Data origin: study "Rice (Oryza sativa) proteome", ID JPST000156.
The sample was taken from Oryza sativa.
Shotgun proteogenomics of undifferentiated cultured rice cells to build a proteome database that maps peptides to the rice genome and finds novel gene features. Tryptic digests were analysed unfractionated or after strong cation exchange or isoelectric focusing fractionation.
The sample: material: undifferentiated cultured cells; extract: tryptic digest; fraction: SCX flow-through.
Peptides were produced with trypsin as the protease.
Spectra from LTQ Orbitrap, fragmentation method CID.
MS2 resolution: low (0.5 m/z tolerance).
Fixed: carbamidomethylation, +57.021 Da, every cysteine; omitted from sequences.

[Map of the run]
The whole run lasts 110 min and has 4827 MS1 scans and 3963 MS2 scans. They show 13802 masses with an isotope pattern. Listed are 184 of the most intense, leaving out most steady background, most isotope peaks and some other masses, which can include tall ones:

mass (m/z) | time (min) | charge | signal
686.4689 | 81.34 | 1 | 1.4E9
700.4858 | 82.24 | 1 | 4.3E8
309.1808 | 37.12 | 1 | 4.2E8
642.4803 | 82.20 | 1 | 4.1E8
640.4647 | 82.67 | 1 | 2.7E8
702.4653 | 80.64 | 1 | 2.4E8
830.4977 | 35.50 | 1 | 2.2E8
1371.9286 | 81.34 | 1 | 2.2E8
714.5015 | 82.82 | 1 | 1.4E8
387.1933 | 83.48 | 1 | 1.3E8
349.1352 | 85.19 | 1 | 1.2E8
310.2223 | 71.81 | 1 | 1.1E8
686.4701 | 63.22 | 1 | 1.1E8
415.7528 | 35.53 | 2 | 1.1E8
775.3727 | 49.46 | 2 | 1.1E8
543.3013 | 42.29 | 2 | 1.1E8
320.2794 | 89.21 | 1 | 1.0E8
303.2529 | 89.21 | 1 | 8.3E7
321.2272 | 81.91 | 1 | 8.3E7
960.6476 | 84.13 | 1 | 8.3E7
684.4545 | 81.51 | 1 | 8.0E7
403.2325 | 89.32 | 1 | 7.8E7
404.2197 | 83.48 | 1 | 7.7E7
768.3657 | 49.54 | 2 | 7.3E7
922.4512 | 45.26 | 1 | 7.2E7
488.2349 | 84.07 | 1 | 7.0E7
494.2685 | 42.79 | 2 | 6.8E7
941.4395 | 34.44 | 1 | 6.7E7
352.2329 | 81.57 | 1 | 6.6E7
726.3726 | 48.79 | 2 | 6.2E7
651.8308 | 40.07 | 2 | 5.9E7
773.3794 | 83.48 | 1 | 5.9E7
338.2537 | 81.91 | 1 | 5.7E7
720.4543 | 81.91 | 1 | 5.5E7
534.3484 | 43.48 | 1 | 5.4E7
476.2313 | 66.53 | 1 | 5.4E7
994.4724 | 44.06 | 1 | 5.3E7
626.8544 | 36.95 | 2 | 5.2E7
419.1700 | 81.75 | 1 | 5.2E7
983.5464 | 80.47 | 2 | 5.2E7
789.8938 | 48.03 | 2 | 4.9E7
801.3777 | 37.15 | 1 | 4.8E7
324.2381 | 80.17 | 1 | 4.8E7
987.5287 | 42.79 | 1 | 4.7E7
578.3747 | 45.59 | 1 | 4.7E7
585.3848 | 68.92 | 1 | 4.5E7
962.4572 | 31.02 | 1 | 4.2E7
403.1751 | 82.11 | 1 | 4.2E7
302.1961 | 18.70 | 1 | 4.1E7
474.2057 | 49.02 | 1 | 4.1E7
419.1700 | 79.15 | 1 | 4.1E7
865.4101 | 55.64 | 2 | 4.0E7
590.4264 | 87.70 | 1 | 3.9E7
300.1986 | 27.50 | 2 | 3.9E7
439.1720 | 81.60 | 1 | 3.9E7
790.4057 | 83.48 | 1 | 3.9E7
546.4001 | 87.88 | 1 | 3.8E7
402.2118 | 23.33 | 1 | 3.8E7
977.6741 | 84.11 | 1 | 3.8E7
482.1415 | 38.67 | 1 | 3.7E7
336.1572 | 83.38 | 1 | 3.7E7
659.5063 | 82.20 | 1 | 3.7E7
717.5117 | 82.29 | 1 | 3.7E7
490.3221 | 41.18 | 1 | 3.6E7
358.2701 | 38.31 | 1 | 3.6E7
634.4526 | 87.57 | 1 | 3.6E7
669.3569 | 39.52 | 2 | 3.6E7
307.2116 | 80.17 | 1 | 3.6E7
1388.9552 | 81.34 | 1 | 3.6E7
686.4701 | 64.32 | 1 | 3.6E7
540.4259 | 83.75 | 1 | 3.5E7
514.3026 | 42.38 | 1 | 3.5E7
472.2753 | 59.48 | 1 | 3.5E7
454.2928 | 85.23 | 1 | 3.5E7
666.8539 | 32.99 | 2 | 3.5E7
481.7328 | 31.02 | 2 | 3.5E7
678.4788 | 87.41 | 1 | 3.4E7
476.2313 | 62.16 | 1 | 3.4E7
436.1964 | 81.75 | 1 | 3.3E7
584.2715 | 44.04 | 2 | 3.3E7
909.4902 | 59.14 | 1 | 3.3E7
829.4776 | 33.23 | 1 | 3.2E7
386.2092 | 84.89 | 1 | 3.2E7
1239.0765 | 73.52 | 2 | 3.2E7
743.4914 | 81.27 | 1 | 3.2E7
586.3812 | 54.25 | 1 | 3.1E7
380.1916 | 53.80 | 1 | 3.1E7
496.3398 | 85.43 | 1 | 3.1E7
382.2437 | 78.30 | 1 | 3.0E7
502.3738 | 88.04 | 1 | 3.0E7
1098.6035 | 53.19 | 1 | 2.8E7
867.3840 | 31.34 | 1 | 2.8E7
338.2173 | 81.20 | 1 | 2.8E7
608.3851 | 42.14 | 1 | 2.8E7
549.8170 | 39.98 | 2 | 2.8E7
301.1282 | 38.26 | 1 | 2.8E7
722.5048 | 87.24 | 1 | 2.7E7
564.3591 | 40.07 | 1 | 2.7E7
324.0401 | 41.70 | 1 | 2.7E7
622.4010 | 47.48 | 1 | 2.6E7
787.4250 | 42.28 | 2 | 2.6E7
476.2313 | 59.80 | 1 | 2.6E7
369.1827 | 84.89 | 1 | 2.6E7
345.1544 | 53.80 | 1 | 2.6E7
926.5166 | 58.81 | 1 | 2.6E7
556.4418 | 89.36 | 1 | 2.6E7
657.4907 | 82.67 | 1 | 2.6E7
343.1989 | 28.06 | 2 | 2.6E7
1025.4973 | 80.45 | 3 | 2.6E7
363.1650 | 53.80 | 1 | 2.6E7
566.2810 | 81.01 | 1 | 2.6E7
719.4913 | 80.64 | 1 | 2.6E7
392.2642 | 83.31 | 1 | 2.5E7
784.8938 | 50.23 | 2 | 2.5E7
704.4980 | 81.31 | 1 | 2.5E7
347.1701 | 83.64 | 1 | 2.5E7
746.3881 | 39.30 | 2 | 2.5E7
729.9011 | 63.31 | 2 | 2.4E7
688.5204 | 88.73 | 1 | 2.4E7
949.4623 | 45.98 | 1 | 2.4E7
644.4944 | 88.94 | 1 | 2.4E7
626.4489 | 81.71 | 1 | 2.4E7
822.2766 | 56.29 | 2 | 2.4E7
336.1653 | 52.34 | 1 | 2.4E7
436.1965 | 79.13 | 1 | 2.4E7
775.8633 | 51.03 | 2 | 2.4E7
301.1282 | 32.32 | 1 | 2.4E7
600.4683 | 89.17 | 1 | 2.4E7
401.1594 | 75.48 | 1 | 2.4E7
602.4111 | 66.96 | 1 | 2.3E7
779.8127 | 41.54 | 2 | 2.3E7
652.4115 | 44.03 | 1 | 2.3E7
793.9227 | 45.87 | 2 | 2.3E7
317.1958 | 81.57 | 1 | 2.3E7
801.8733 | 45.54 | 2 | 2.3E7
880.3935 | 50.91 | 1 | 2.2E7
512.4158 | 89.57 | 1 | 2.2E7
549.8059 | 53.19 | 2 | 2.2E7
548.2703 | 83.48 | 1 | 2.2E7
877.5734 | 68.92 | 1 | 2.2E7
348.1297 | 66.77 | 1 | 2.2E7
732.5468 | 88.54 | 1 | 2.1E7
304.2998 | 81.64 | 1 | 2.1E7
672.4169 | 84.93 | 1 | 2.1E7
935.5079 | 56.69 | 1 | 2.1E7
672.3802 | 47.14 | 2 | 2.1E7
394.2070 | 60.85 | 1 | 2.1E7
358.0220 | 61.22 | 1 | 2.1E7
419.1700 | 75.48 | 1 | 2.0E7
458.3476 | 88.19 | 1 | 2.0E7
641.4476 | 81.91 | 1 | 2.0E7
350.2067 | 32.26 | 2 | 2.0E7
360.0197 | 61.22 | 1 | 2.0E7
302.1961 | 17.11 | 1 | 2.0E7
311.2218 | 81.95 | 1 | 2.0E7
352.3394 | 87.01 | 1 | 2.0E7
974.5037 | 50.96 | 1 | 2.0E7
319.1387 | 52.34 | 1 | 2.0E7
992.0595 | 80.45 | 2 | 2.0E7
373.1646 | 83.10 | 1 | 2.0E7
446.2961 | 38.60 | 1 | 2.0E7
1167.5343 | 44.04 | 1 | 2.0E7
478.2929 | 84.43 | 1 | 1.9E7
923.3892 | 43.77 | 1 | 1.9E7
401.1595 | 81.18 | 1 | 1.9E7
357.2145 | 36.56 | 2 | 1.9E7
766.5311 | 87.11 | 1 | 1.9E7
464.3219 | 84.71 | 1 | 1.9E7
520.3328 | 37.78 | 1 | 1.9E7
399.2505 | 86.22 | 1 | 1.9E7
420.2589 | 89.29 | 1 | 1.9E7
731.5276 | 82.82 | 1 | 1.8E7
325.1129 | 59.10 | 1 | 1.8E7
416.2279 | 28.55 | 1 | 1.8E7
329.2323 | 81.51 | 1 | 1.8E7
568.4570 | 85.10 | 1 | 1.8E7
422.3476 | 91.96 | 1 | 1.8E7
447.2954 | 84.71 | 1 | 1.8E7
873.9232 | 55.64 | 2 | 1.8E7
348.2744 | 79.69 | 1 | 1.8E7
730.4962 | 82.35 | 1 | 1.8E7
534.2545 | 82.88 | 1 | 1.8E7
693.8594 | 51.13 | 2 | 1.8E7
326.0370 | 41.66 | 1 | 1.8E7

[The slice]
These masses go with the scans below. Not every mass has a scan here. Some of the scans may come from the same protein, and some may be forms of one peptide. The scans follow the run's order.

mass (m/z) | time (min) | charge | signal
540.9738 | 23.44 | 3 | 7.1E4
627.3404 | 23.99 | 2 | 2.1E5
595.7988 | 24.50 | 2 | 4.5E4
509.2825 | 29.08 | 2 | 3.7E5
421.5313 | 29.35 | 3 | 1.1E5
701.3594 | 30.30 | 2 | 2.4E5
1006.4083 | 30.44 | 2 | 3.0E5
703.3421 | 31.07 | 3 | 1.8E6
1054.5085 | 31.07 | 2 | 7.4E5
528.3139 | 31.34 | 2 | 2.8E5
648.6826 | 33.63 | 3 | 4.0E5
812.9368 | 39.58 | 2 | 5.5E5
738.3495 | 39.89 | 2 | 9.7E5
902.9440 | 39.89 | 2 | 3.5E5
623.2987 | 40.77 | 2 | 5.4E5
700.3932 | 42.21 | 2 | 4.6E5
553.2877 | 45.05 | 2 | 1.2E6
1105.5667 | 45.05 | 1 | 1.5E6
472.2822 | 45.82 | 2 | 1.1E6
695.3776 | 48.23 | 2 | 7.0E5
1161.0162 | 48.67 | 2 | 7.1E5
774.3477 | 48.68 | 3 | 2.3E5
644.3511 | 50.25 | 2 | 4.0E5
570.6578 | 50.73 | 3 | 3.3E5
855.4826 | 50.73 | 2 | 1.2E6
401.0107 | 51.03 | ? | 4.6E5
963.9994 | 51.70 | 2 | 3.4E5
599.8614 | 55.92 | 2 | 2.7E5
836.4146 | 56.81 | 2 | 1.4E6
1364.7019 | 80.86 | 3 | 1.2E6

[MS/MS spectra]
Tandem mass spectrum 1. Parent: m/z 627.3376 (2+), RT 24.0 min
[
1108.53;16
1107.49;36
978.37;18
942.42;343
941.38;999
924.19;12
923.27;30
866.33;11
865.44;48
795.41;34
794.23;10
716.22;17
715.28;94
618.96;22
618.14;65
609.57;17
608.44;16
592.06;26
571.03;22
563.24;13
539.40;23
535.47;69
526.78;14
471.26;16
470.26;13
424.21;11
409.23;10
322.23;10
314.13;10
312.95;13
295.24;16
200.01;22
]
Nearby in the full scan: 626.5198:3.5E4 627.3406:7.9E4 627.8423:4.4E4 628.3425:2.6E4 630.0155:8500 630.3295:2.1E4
Top hit: [Acetyl]-AAKPEPTQLEK
Match probability: 99%
Source protein: Mitochondrial import inner membrane translocase subunit (Os03g0825400, A0A0P0W4Z7)
Peak labels: 941.38 = y8; 942.42 = y8 isotope; 715.28 = y6; 535.47 = y9++; 865.44 = b8; 1107.49 = b10; 923.27 = y8-H2O; 539.40 = b5; 571.03 = y10++; 716.22 = y6 isotope; 1108.53 = b10 isotope; 924.19 = y8-H2O isotope; 866.33 = b8 isotope

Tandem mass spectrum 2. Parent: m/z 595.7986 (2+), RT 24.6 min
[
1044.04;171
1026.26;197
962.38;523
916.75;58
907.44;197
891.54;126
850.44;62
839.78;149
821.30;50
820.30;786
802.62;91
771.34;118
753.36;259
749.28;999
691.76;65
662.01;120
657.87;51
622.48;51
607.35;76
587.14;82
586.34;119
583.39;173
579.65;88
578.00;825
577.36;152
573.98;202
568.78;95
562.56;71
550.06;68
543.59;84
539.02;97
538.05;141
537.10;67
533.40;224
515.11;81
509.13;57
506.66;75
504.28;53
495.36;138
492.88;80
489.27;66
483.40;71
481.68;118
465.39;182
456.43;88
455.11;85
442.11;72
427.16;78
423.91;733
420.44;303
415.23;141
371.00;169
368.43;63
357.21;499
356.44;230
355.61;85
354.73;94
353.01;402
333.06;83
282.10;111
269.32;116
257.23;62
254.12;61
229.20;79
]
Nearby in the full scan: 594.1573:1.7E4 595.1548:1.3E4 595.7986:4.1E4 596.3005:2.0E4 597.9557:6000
Top hit: EVAAASEISGEK
Match probability: 99%
Source protein: Leucine aminopeptidase 2, chloroplastic (Os02g0794700, Q6K669)
Peak labels: 749.28 = y7; 820.30 = y8; 962.38 = y10; 353.01 = b4-H2O; 420.44 = y4; 753.36 = b8-H2O; 533.40 = y5; 1026.26 = b11-H2O; 371.00 = b4; 891.54 = y9; 662.01 = y6; 481.68 = y10++; 771.34 = b8; 282.10 = b3-H2O; 333.06 = y3; 515.11 = y5-H2O; 229.20 = b2; 442.11 = b5; 821.30 = y8 isotope

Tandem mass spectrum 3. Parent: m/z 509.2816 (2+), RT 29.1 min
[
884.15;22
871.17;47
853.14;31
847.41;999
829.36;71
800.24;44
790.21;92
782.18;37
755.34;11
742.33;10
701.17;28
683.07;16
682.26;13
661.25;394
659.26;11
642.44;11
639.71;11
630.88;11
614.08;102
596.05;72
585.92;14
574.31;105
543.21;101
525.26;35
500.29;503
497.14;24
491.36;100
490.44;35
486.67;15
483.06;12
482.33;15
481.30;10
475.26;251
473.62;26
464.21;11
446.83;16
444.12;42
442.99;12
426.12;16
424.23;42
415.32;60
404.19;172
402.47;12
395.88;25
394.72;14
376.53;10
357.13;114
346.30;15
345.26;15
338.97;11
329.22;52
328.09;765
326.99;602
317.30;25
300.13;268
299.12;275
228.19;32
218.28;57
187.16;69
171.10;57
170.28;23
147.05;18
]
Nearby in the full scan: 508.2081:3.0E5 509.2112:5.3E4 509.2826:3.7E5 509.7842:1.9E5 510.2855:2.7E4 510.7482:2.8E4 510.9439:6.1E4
Top hit: GIGESVASVAK
Match probability: 99%
Source protein: Leucine aminopeptidase 2, chloroplastic (Os02g0794700, Q6K669)
Peak labels: 847.41 = y9; 500.29 = p-H2O++; 661.25 = y7; 299.12 = y3-H2O; 475.26 = y5; 404.19 = y4; 357.13 = b4; 574.31 = y6; 543.21 = b6; 790.21 = y8; 829.36 = y9-H2O; 171.10 = b2; 800.24 = b9; 424.23 = y9++; 444.12 = b5; 525.26 = b6-H2O; 228.19 = b3; 701.17 = b8; 317.30 = y3; 395.88 = y8++

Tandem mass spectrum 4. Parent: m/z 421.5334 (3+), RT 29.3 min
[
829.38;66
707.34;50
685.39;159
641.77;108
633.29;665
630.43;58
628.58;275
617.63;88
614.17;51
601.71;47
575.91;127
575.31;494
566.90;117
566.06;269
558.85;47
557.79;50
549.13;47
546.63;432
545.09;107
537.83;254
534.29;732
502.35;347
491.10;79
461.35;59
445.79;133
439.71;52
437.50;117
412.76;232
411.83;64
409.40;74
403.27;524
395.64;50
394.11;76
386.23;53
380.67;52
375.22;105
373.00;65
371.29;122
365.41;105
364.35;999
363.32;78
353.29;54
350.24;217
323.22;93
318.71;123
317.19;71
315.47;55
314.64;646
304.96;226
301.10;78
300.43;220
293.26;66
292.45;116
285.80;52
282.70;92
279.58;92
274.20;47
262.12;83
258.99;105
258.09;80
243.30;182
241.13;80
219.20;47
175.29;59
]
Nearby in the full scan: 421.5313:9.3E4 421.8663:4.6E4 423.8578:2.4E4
Top hit: unidentified

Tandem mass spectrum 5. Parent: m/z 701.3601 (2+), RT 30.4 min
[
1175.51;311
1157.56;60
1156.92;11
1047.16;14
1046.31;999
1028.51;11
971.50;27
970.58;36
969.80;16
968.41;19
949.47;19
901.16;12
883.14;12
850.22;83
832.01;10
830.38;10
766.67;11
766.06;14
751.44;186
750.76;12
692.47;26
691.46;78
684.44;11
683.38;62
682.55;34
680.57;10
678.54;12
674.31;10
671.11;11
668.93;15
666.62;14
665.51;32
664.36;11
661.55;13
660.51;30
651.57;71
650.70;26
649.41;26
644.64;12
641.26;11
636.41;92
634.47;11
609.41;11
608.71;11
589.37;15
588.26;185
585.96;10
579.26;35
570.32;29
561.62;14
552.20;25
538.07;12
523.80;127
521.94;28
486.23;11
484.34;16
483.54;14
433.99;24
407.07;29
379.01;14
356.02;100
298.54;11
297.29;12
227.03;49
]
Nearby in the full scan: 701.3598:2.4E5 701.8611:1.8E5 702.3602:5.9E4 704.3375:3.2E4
Top hit: IIEPVVDSDGTEK
Match probability: 99%
Source protein: Dihydrolipoamide acetyltransferase component of pyruvate dehydrogenase complex (OsJ_21455, B9FTG2)
Peak labels: 1046.31 = y10; 1175.51 = y11; 751.44 = y7; 588.26 = y11++; 523.80 = y10++; 356.02 = b3; 850.22 = y8; 651.57 = b6; 1157.56 = y11-H2O; 227.03 = b2; 579.26 = y11-H2O++; 552.20 = b5; 433.99 = y4; 1047.16 = y10 isotope

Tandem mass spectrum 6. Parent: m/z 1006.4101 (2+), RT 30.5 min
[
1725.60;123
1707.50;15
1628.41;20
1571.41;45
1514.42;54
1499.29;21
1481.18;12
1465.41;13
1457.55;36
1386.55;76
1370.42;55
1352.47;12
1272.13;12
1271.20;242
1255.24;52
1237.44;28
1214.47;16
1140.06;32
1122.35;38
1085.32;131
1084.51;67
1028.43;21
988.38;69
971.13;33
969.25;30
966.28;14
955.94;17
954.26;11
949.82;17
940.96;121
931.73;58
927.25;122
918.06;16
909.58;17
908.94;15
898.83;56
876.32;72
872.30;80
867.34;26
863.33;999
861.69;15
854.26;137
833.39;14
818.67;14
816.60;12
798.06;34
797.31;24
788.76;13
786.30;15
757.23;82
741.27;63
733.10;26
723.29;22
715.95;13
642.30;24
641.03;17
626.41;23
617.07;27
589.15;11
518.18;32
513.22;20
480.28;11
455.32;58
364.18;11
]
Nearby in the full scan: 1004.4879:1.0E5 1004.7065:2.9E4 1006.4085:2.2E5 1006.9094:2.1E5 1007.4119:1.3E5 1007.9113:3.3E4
Top hit: TGGAPGGGADGEGGVDDEHDEL
Match probability: 99%
Source protein: Heat shock 70 kDa protein BIP1 (BIP1, Q6Z7B0)
Peak labels: 863.33 = y18++; 1271.20 = y12; 854.26 = y7-H2O or y18-H2O++; 1085.32 = y10; 1725.60 = y18; 927.25 = b12; 940.96 = b21++; 757.23 = y6; 872.30 = y7; 1386.55 = y13; 876.32 = b20++; 741.27 = b10; 898.83 = y19++; 1370.42 = b17; 1514.42 = y15; 1255.24 = b16; 1571.41 = y16; 1122.35 = b15-H2O; 1457.55 = y14; 798.06 = b11; 971.13 = y8; 1237.44 = b16-H2O; 642.30 = y5; 626.41 = b9; 723.29 = b10-H2O; 1028.43 = y9; 1499.29 = b18; 513.22 = y4; 1272.13 = y12 isotope

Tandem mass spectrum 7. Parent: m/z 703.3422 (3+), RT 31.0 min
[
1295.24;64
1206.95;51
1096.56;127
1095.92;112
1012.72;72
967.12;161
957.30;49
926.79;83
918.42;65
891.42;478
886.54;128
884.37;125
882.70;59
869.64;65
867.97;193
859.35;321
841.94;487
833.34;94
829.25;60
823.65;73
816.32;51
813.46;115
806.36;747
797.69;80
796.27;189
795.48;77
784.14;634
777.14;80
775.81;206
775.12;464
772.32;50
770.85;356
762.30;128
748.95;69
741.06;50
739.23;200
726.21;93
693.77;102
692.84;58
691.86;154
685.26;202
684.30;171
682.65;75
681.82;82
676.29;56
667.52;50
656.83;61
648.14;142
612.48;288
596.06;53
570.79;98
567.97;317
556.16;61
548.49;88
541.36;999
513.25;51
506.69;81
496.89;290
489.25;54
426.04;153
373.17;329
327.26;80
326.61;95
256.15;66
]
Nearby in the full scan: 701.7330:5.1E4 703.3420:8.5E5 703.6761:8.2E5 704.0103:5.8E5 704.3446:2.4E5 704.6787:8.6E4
Top hit: [Acetyl]-AAAAVAANGGGDGAQASNAPAPTR
Match probability: 99%
Source protein: Pyrophosphate--fructose 6-phosphate 1-phosphotransferase subunit beta (PFP-BETA, A3BA88)
Peak labels: 541.36 = y5; 806.36 = y18++; 784.14 = b19++; 841.94 = y19++; 891.42 = y20++; 775.12 = b19-H2O++; 770.85 = y17++; 373.17 = y3; 859.35 = b21-H2O++; 567.97 = b7; 612.48 = y6 or b15++; 685.26 = y15++; 739.23 = b9; 796.27 = b10; 691.86 = b17++; 426.04 = b5; 1096.56 = b14; 884.37 = y9; 813.46 = y8; 570.79 = y12++; 726.21 = y7; 548.49 = b14++; 926.79 = y21++; 506.69 = y10++; 327.26 = b4; 748.95 = b18++; 256.15 = b3; 656.83 = y14++; 676.29 = y15-H2O++; 513.25 = b13++

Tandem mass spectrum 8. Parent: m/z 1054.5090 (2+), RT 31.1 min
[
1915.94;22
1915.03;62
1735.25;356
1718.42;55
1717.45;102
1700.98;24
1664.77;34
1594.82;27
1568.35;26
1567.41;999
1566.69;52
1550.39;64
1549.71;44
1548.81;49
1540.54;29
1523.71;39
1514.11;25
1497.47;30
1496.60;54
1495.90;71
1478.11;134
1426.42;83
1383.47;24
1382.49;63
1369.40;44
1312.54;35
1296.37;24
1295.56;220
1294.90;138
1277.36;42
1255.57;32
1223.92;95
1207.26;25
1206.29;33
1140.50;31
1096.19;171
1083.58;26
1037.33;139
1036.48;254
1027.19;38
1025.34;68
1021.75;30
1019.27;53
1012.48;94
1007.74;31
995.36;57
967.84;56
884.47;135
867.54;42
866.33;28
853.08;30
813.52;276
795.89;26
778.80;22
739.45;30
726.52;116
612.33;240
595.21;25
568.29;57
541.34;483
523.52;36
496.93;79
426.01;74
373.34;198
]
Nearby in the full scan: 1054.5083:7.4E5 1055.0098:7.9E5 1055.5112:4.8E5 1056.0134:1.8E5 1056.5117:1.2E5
Same neutral mass as scan 7, in a different charge state and at about the same time. Recurring here: scan 7's b7, b9, b14, y3, y5, y7, y8 and y9.
Top hit: [Acetyl]-AAAAVAANGGGDGAQASNAPAPTR
Match probability: 99%
Source protein: Pyrophosphate--fructose 6-phosphate 1-phosphotransferase subunit beta (PFP-BETA, A3BA88)
Peak labels: 1567.41 = b19; 541.34 = y5; 813.52 = y8; 612.33 = y6; 1295.56 = b16; 373.34 = y3; 1096.19 = b14; 884.47 = y9; 726.52 = y7; 1012.48 = y10; 1426.42 = y16; 1025.34 = b13; 1382.49 = b17; 568.29 = b7; 995.36 = y10-NH3; 1496.60 = b18; 867.54 = y9-NH3; 1523.71 = y17-NH3; 1312.54 = y14; 1255.57 = y13; 1140.50 = y12; 739.45 = b9; 1497.47 = b18 isotope; 1540.54 = y17; 866.33 = y9-H2O; 1594.82 = y18-NH3; 1083.58 = y11; 1568.35 = b19 isotope; 595.21 = y6-NH3; 1296.37 = b16 isotope; 1383.47 = b17 isotope

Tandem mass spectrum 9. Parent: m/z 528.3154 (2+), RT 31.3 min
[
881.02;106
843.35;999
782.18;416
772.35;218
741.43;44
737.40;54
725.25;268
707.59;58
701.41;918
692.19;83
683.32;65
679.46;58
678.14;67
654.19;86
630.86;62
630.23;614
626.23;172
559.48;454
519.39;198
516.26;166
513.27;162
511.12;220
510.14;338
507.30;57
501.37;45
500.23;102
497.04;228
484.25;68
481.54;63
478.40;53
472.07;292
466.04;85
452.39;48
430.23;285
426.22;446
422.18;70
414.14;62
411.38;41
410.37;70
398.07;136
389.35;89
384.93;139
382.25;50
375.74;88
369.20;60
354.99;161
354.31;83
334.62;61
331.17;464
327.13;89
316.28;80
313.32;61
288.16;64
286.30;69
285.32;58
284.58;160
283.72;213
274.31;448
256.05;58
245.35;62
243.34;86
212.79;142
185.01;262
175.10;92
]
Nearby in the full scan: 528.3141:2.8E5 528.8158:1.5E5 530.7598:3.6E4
Top hit: VLAAAAEVGVR
Match probability: 99%
Source protein: hydroxyacylglutathione hydrolase (Os03g0332400, B9F8A3)
Peak labels: 843.35 = y9; 701.41 = y7; 630.23 = y6; 331.17 = y3; 559.48 = y5; 274.31 = y2; 426.22 = b5; 782.18 = b9; 430.23 = y4; 725.25 = b8; 185.01 = a2; 497.04 = b6; 772.35 = y8; 519.39 = p-H2O++; 626.23 = b7; 354.99 = b4; 175.10 = y1; 327.13 = a4; 422.18 = y9++; 683.32 = y7-H2O

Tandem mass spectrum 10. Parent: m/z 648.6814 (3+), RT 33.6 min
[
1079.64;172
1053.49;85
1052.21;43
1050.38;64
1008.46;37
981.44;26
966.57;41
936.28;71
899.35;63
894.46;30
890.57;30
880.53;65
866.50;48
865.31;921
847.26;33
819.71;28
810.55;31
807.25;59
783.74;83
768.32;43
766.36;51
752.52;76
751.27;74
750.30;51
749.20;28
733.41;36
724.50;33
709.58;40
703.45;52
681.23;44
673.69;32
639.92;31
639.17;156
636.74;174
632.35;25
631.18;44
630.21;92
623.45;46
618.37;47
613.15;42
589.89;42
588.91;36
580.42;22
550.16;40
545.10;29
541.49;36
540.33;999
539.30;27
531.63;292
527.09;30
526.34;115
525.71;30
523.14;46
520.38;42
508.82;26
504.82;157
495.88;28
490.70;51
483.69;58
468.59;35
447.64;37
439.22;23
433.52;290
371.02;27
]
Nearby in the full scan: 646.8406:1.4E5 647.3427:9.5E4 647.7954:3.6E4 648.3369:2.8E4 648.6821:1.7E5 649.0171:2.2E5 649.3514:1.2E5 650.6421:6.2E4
Top hit: RVGLIGLGQNAPSTTTACK
Match probability: 99%
Source protein: Leucine aminopeptidase 2, chloroplastic (Os02g0794700, Q6K669)
Peak labels: 540.33 = b11++; 865.31 = y8; 531.63 = b11-H2O++ or b11-NH3++; 433.52 = y8++; 1079.64 = b11; 504.82 = b10++; 783.74 = b16++; 936.28 = y9; 1050.38 = y10; 899.35 = b18++; 766.36 = b8; 750.30 = y7-H2O; 866.50 = y8 isotope; 681.23 = y6; 768.32 = y7; 1008.46 = b10; 733.41 = b15++; 468.59 = y9++; 525.71 = y10++; 539.30 = b5

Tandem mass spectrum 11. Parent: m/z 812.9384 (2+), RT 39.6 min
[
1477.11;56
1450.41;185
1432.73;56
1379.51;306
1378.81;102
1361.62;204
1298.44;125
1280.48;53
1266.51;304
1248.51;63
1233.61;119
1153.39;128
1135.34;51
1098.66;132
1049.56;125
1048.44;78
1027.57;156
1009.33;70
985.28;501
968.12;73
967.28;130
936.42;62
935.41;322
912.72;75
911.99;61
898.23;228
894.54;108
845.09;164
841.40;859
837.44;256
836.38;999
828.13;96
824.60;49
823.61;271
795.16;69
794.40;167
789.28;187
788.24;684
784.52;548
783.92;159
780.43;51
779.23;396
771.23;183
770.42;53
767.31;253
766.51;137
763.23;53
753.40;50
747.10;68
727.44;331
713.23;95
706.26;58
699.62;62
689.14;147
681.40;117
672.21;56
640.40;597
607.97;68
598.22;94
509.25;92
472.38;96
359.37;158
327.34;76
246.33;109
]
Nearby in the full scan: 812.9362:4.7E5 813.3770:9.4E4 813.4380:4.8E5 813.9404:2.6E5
Top hit: NVIAEADAGGSPALIAR
Match probability: 99%
Source protein: K Homology domain-containing protein (OsJ_25788, A3BNZ2)
Peak labels: 841.40 = y9; 640.40 = y6; 784.52 = y8; 985.28 = b11; 727.44 = y7; 1379.51 = b15; 1266.51 = b14; 767.31 = b8-NH3 or y8-NH3; 898.23 = b10; 1361.62 = b15-H2O; 359.37 = y3; 1027.57 = y11; 766.51 = b8-H2O or y8-H2O; 1098.66 = y12; 967.28 = b11-H2O; 1153.39 = b13; 1298.44 = y14; 246.33 = y2; 894.54 = y10-H2O; 472.38 = y4; 713.23 = b7; 598.22 = b6; 509.25 = b5-H2O; 327.34 = b3; 912.72 = y10; 968.12 = b11-H2O isotope; 1009.33 = y11-H2O; 747.10 = y16-H2O++; 1248.51 = b14-H2O; 706.26 = y15++; 1432.73 = b16-H2O; 1280.48 = y14-H2O; 1135.34 = b13-H2O

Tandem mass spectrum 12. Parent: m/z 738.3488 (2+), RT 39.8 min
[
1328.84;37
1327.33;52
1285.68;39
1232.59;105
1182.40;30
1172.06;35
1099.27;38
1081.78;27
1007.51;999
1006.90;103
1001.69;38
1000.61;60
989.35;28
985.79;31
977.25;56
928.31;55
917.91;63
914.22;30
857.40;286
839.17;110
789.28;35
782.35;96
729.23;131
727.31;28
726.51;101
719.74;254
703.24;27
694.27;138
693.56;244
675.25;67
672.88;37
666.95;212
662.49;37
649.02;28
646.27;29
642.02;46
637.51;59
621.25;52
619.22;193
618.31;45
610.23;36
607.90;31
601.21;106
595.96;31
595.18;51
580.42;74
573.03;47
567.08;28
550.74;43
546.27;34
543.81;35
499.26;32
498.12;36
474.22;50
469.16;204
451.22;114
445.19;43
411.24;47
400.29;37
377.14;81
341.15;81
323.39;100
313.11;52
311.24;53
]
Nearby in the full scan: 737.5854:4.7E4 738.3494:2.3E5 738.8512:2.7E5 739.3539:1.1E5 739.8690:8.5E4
Top hit: GVSPQPAGYGGQWTA
Match probability: 99%
Source protein: K Homology domain-containing protein (OsJ_25788, A3BNZ2)
Peak labels: 1007.51 = y10; 857.40 = b9; 469.16 = b5; 619.22 = y6; 694.27 = b8; 729.23 = p-H2O++; 451.22 = b5-H2O; 601.21 = y6-H2O; 1232.59 = y12; 782.35 = y7; 341.15 = b4; 377.14 = y3; 313.11 = a4; 1285.68 = b13; 989.35 = y10-H2O

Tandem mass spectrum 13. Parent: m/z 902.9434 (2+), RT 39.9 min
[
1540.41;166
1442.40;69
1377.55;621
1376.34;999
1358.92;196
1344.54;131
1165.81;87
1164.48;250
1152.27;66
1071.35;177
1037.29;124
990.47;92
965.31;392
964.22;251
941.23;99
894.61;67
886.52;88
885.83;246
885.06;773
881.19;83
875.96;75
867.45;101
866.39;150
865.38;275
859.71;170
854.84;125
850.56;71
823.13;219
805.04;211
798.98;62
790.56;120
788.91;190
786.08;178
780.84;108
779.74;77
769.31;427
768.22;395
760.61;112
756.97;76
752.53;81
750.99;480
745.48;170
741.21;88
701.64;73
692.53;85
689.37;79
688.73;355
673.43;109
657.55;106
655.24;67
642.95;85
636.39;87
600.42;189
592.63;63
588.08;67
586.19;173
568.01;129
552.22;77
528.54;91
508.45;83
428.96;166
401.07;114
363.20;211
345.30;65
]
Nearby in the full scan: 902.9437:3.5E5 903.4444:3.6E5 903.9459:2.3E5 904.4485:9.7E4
Top hit: EVSLPDTVVDNSSVDTK
Match probability: 99%
Source protein: SAP domain-containing protein (OsJ_11077, B9F8R0)
Peak labels: 1376.34 = y13; 688.73 = y13++; 865.38 = y8; 964.22 = y9; 1164.48 = y11; 823.13 = b8-H2O; 363.20 = y3; 788.91 = y15++; 745.48 = y14++; 1540.41 = b15-NH3; 428.96 = b4; 866.39 = y8 isotope; 1037.29 = b10-H2O; 401.07 = a4; 636.39 = y6; 779.74 = y15-H2O++; 1442.40 = b14; 894.61 = p-NH3++; 1152.27 = b11-NH3

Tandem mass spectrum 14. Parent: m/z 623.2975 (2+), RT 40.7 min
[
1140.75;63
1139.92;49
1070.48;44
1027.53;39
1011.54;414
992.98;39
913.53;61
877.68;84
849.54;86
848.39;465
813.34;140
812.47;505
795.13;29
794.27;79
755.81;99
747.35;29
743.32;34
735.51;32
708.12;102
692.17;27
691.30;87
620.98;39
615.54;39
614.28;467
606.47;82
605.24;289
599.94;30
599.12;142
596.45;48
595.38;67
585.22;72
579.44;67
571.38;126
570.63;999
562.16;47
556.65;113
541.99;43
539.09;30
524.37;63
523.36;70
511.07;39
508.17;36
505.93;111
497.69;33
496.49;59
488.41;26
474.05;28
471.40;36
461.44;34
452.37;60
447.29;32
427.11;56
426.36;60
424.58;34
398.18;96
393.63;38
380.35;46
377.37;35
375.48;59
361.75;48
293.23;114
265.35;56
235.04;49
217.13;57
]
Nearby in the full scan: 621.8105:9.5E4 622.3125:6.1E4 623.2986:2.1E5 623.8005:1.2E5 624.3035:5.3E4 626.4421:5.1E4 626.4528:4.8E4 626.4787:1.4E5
Top hit: SNLHPWIYES
Match probability: 95%
Source protein: Nucleoside diphosphate kinase 1 (NDKR, Q07661)
Peak labels: 570.63 = b9++ or y9-H2O++; 614.28 = p-H2O++; 848.39 = b7; 1011.54 = b8; 398.18 = y3; 849.54 = b7 isotope; 794.27 = y6; 913.53 = y7-H2O; 452.37 = b4; 217.13 = y2-H2O; 235.04 = y2; 511.07 = y4; 735.51 = b6; 795.13 = y6 isotope

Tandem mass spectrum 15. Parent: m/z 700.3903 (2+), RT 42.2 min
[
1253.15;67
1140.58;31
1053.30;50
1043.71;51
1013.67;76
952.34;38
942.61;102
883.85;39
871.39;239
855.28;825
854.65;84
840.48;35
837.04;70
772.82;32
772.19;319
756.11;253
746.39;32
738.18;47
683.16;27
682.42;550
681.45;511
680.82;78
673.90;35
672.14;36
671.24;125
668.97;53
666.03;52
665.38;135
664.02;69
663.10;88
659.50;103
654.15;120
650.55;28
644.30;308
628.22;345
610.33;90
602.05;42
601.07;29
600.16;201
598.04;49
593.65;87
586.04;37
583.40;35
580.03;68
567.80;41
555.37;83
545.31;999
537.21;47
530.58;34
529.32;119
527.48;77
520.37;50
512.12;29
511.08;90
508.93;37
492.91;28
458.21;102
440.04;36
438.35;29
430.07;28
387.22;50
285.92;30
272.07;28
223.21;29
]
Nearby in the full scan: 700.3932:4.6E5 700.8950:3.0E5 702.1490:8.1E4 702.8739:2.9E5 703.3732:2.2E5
Top hit: SGELAAVAGVPTSLK
Match probability: 99%
Source protein: ribose-5-phosphate isomerase (Os04g0306400, A3AS68)
Peak labels: 545.31 = y5; 855.28 = b10; 628.22 = b7; 772.19 = y8; 644.30 = y6; 756.11 = b9; 871.39 = y9; 600.16 = a7; 671.24 = a8; 529.32 = b6; 942.61 = y10; 458.21 = b5; 610.33 = b7-H2O; 511.08 = b6-H2O; 1013.67 = y11; 387.22 = b4; 1053.30 = b12; 738.18 = b9-H2O; 952.34 = b11; 440.04 = b5-H2O; 1140.58 = b13; 512.12 = b6-H2O isotope

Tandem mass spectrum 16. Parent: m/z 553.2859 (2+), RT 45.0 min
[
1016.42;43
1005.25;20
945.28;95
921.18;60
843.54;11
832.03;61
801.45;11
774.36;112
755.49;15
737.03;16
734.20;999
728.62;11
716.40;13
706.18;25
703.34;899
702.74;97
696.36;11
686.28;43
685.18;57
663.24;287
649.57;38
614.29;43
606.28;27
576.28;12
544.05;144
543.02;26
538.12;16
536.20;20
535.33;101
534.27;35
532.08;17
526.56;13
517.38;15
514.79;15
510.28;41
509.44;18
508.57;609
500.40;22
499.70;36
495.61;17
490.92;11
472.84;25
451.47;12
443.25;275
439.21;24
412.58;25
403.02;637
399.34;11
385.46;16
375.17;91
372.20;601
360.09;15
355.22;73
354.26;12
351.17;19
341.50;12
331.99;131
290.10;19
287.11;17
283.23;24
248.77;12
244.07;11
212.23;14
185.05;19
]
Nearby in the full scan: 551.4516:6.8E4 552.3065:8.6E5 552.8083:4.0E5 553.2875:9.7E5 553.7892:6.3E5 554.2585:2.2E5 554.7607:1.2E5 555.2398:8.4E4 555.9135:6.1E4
Top hit: AIFAPYAPNAA
Match probability: 99%
Source protein: UMP-CMP kinase 4 (Os02g0778400, Q6K7H2)
Peak labels: 734.20 = b7; 703.34 = y7; 403.02 = b4; 372.20 = y4; 663.24 = b6; 443.25 = y5; 544.05 = p-H2O++; 331.99 = b3; 774.36 = y8; 945.28 = b9; 375.17 = a4; 921.18 = y9; 685.18 = y7-H2O; 1016.42 = b10; 606.28 = y6; 500.40 = b5

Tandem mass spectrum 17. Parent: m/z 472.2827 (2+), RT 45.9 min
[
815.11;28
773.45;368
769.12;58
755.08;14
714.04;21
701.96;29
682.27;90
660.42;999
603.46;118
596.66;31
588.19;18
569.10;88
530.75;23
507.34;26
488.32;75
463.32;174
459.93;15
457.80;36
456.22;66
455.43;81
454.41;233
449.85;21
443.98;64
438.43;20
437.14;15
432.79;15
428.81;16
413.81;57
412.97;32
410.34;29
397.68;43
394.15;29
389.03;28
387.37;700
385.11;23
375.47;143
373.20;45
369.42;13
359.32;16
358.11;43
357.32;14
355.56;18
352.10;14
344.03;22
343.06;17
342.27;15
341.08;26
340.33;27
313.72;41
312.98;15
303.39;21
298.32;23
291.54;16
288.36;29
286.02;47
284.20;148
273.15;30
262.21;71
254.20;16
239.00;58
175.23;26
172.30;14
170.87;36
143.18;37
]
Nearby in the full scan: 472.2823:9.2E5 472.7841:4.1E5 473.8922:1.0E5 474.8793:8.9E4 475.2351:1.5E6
Top hit: GLIGDIISR
Match probability: 99%
Source protein: Nucleoside diphosphate kinase 1 (NDKR, Q07661)
Peak labels: 660.42 = y6; 387.37 = y7++; 773.45 = y7; 463.32 = p-H2O++; 284.20 = b3; 375.47 = y3; 603.46 = y5; 682.27 = b7; 569.10 = b6; 488.32 = y4; 262.21 = y2; 358.11 = y3-NH3; 143.18 = a2; 175.23 = y1

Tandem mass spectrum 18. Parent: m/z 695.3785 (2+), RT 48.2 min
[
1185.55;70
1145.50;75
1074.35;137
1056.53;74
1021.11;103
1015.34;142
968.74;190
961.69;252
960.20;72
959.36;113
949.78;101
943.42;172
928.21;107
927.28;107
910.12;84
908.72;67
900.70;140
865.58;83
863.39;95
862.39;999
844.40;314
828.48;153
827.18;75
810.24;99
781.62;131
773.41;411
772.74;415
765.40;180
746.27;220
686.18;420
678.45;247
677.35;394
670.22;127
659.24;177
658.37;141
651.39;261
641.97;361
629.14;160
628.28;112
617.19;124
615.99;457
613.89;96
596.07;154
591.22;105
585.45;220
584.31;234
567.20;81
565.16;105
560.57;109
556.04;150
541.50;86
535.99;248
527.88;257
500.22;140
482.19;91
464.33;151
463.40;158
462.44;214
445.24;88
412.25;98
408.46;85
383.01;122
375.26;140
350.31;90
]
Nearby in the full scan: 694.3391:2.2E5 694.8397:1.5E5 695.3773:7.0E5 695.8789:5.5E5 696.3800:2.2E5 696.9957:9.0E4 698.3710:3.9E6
Top hit: SVELVGTLESIDK
Match probability: 99%
Source protein: K Homology domain-containing protein (OsJ_25788, A3BNZ2)
Peak labels: 862.39 = y8; 961.69 = y9; 462.44 = y4; 375.26 = y3; 591.22 = y5; 863.39 = y8 isotope; 445.24 = y4-NH3; 1056.53 = y10-H2O; 1185.55 = y11-H2O

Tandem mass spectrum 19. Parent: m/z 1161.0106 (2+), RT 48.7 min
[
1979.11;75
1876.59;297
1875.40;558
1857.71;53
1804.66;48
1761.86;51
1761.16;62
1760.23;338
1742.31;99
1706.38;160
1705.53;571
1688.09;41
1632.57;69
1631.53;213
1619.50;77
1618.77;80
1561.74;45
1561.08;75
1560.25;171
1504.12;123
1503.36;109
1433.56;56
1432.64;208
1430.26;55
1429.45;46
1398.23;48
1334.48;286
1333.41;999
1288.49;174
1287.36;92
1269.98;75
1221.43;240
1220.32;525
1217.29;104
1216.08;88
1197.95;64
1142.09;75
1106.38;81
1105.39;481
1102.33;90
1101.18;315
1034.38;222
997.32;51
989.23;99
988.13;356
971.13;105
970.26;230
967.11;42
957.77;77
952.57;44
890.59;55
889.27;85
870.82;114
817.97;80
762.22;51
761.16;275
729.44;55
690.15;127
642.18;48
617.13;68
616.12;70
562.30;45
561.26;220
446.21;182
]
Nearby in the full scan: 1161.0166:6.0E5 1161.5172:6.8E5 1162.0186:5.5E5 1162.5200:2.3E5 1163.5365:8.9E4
Top hit: LCDQVSDAVLDACLAEDPDSK
Match probability: 90%
Source protein: S-adenosylmethionine synthase 1 (SAM1, Q0DKY4)
Peak labels: 1333.41 = y12; 1705.53 = y16; 1875.40 = b17; 1220.32 = y11; 1105.39 = y10; 988.13 = b9; 1101.18 = b10; 1876.59 = b17 isotope; 1334.48 = y12 isotope; 761.16 = y7; 1221.43 = y11 isotope; 970.26 = b9-H2O; 1034.38 = y9; 561.26 = y5; 1631.53 = b15; 1432.64 = y13; 446.21 = y4; 1706.38 = y16 isotope; 690.15 = y6; 1503.36 = y14; 989.23 = b9 isotope; 1287.36 = b12; 1102.33 = b10 isotope; 889.27 = b8; 1106.38 = y10 isotope; 1618.77 = y15; 817.97 = b7; 957.77 = y18-H2O++; 616.12 = b5; 1632.57 = b15 isotope; 1433.56 = y13 isotope; 1430.26 = b13-NH3; 1857.71 = b17-H2O; 762.22 = y7 isotope; 1804.66 = y17; 1429.45 = b13-H2O; 562.30 = y5 isotope; 967.11 = y18++

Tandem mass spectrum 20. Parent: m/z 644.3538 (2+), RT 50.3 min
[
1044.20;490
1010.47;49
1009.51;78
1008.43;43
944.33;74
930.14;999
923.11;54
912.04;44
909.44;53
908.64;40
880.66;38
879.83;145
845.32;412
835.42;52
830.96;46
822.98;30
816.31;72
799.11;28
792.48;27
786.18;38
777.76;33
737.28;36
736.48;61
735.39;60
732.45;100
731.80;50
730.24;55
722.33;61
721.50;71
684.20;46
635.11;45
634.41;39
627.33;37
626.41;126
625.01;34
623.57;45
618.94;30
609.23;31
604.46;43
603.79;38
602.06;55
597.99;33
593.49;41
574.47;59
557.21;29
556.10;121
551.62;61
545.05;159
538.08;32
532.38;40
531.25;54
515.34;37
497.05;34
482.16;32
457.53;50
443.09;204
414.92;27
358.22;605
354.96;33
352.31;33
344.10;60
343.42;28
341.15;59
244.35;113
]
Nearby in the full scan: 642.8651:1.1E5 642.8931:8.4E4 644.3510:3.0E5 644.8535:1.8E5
Top hit: DDLVIQFVNPK
Match probability: 99%
Source protein: Nascent polypeptide-associated complex subunit beta (Os03g0851000, B9F7M2)
Peak labels: 930.14 = b8; 358.22 = y3; 1044.20 = b9; 845.32 = y7; 443.09 = b4; 556.10 = b5; 244.35 = y2; 732.45 = y6; 944.33 = y8; 344.10 = b3; 684.20 = b6; 538.08 = b5-H2O; 557.21 = b5 isotope

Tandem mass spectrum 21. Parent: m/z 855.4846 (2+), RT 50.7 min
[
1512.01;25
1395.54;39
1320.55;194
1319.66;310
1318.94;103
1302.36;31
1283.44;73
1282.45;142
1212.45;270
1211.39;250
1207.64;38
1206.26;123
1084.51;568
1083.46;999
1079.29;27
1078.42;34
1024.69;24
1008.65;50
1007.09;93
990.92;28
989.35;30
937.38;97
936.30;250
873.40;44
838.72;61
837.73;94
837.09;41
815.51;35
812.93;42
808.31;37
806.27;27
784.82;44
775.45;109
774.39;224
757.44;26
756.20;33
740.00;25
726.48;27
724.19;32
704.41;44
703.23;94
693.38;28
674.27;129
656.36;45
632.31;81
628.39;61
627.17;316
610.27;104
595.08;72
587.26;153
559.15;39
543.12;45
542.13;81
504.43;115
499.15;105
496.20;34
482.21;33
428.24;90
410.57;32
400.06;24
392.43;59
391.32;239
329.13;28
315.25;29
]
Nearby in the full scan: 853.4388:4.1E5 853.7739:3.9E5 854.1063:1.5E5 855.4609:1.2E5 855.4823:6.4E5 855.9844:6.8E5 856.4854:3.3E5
Top hit: AQDLAQPLVAAQIPFK
Match probability: 99%
Source protein: Os05g0501700 protein (Os05g0501700, Q0DGY7)
Peak labels: 1083.46 = y10; 1084.51 = y10 isotope; 627.17 = b6; 1319.66 = b13; 1211.39 = y11; 936.30 = b9; 391.32 = y3; 774.39 = y7; 1320.55 = b13 isotope; 1282.45 = y12; 504.43 = y4; 775.45 = y7 isotope; 499.15 = b5; 610.27 = b6-NH3; 937.38 = b9 isotope; 703.23 = y6; 428.24 = b4; 632.31 = y5; 542.13 = y10++; 1283.44 = y12 isotope; 392.43 = y3 isotope; 704.41 = y6 isotope; 873.40 = y8; 1078.42 = b11; 482.21 = b5-NH3; 724.19 = b7; 989.35 = b10-H2O; 1079.29 = b11 isotope; 400.06 = a4

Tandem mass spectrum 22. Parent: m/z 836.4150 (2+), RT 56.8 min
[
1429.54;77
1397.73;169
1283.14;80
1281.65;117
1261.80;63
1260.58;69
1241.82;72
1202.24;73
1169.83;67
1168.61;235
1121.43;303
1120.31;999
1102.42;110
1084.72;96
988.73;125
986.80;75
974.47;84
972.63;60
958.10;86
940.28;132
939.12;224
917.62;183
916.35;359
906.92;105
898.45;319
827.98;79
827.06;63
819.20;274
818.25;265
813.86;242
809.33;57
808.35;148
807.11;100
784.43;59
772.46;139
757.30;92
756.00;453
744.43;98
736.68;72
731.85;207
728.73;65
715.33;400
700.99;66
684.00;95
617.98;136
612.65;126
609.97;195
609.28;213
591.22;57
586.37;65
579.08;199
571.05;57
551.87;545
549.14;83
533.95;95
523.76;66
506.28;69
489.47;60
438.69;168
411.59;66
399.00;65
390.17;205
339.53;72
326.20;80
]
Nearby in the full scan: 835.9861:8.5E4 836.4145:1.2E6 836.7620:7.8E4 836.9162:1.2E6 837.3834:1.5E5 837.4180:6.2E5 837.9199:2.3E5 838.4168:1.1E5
Top hit: [Gln->pyro-Glu]-QVDLIGFGSGPEVDQK
Match probability: 99%
Source protein: Leucine aminopeptidase 2, chloroplastic (Os02g0794700, Q6K669)
Peak labels: 1120.31 = y11; 551.87 = y11-H2O++ or b5; 715.33 = y6; 916.35 = y9; 1121.43 = y11 isotope; 609.28 = b6; 390.17 = y3; 1397.73 = b14; 772.46 = y7; 1102.42 = y11-H2O; 326.20 = b3; 489.47 = y4; 591.22 = b6-H2O

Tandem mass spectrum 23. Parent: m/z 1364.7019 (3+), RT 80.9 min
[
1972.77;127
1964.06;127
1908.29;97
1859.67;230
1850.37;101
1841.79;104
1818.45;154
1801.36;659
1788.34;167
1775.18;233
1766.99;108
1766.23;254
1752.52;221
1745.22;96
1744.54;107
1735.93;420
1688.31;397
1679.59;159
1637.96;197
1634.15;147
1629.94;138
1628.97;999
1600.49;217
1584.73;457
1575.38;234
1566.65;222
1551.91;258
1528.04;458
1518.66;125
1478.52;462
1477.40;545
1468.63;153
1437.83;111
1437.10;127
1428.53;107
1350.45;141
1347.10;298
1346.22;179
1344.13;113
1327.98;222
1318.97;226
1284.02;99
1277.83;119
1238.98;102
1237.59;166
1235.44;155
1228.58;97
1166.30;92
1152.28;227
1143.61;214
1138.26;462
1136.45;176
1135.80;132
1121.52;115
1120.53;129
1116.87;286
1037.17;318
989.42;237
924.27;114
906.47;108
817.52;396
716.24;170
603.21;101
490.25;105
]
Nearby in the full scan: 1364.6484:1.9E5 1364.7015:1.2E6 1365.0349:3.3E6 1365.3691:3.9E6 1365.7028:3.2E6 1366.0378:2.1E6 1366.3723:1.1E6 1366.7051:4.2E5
Top hit: ELVNSPANVLTPAVLAEEASNIASTYSDVFTATILDVEK
Match probability: 99%
Source protein: Leucine aminopeptidase 2, chloroplastic (Os02g0794700, Q6K669)
Peak labels: 1628.97 = b32-H2O++; 1477.40 = y28++; 1138.26 = b11; 1528.04 = y29++; 1584.73 = y30++; 1735.93 = b34-H2O++; 817.52 = y7; 1037.17 = b10; 1116.87 = b22++; 1551.91 = b30++; 1766.23 = y34-H2O++; 989.42 = y9; 1775.18 = y34++; 1859.67 = y17; 1152.28 = b23++; 1318.97 = b26-H2O++; 1327.98 = b26++; 1600.49 = y14; 1143.61 = b23-H2O++; 1637.96 = b32++; 1136.45 = y10; 716.24 = y6; 1237.59 = b25-H2O++; 1679.59 = b33-H2O++; 1235.44 = y11 or b12; 1468.63 = y28-H2O++; 1634.15 = y31++; 1350.45 = y12; 1972.77 = y18; 1518.66 = b15; 924.27 = b9; 1344.13 = y25++; 490.25 = y4; 1850.37 = b36-H2O++; 603.21 = y5; 1745.22 = b34++

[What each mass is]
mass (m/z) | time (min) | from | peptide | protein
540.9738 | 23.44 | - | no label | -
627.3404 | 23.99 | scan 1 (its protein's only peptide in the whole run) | [Acetyl]-AAKPEPTQLEK | Mitochondrial import inner membrane translocase subunit (A0A0P0W4Z7) (rests on one peptide)
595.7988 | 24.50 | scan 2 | EVAAASEISGEK | Os02g0794700
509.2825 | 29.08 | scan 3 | GIGESVASVAK | Os02g0794700
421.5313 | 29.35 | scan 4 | no label | -
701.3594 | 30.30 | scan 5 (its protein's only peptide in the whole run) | IIEPVVDSDGTEK | Dihydrolipoamide acetyltransferase component of pyruvate dehydrogenase complex (B9FTG2) (rests on one peptide)
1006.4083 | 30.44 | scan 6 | TGGAPGGGADGEGGVDDEHDEL | BIP1
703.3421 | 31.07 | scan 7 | [Acetyl]-AAAAVAANGGGDGAQASNAPAPTR | PFP-BETA
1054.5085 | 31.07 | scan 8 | [Acetyl]-AAAAVAANGGGDGAQASNAPAPTR | PFP-BETA
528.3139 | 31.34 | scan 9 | VLAAAAEVGVR | hydroxyacylglutathione hydrolase (B9F8A3)
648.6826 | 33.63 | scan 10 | RVGLIGLGQNAPSTTTACK | Os02g0794700
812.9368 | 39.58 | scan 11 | NVIAEADAGGSPALIAR | K Homology domain-containing protein (A3BNZ2)
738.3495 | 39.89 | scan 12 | GVSPQPAGYGGQWTA | K Homology domain-containing protein (A3BNZ2)
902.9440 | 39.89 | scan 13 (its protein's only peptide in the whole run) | EVSLPDTVVDNSSVDTK | SAP domain-containing protein (B9F8R0) (rests on one peptide)
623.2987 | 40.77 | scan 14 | SNLHPWIYES | NDKR
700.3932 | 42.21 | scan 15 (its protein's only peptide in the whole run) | SGELAAVAGVPTSLK | ribose-5-phosphate isomerase (A3AS68) (rests on one peptide)
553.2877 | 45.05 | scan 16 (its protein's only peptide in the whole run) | AIFAPYAPNAA | Os02g0778400 (rests on one peptide)
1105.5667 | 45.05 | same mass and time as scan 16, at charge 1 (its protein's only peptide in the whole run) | AIFAPYAPNAA | Os02g0778400 (rests on one peptide)
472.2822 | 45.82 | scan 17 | GLIGDIISR | NDKR
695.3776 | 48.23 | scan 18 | SVELVGTLESIDK | K Homology domain-containing protein (A3BNZ2)
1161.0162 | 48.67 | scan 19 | LCDQVSDAVLDACLAEDPDSK | SAM1
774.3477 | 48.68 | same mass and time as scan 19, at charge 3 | LCDQVSDAVLDACLAEDPDSK | SAM1
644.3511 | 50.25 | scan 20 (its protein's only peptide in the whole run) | DDLVIQFVNPK | Nascent polypeptide-associated complex subunit beta (B9F7M2) (rests on one peptide)
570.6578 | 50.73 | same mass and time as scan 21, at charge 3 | AQDLAQPLVAAQIPFK | Os05g0501700 protein (Q0DGY7)
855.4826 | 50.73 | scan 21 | AQDLAQPLVAAQIPFK | Os05g0501700 protein (Q0DGY7)
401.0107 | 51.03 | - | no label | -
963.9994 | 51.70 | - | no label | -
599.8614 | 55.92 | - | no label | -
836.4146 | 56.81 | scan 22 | [Gln->pyro-Glu]-QVDLIGFGSGPEVDQK | Os02g0794700
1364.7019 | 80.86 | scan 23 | ELVNSPANVLTPAVLAEEASNIASTYSDVFTATILDVEK | Os02g0794700

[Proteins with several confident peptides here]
- Scans 2, 3, 10, 22 and 23: 5 peptides of Leucine aminopeptidase 2, chloroplastic (Os02g0794700, Q6K669). These scans cover residues 172-201, 255-270, 286-324 and 505-516 of its 598 residues.
- Scans 11, 12 and 18: 3 peptides of K Homology domain-containing protein (OsJ_25788, A3BNZ2). These scans cover residues 201-213, 220-236 and 686-700 of its 700 residues.
- Scans 14 and 17: 2 peptides of Nucleoside diphosphate kinase 1 (NDKR, Q07661). These scans cover residues 16-24 and 140-149 of its 149 residues.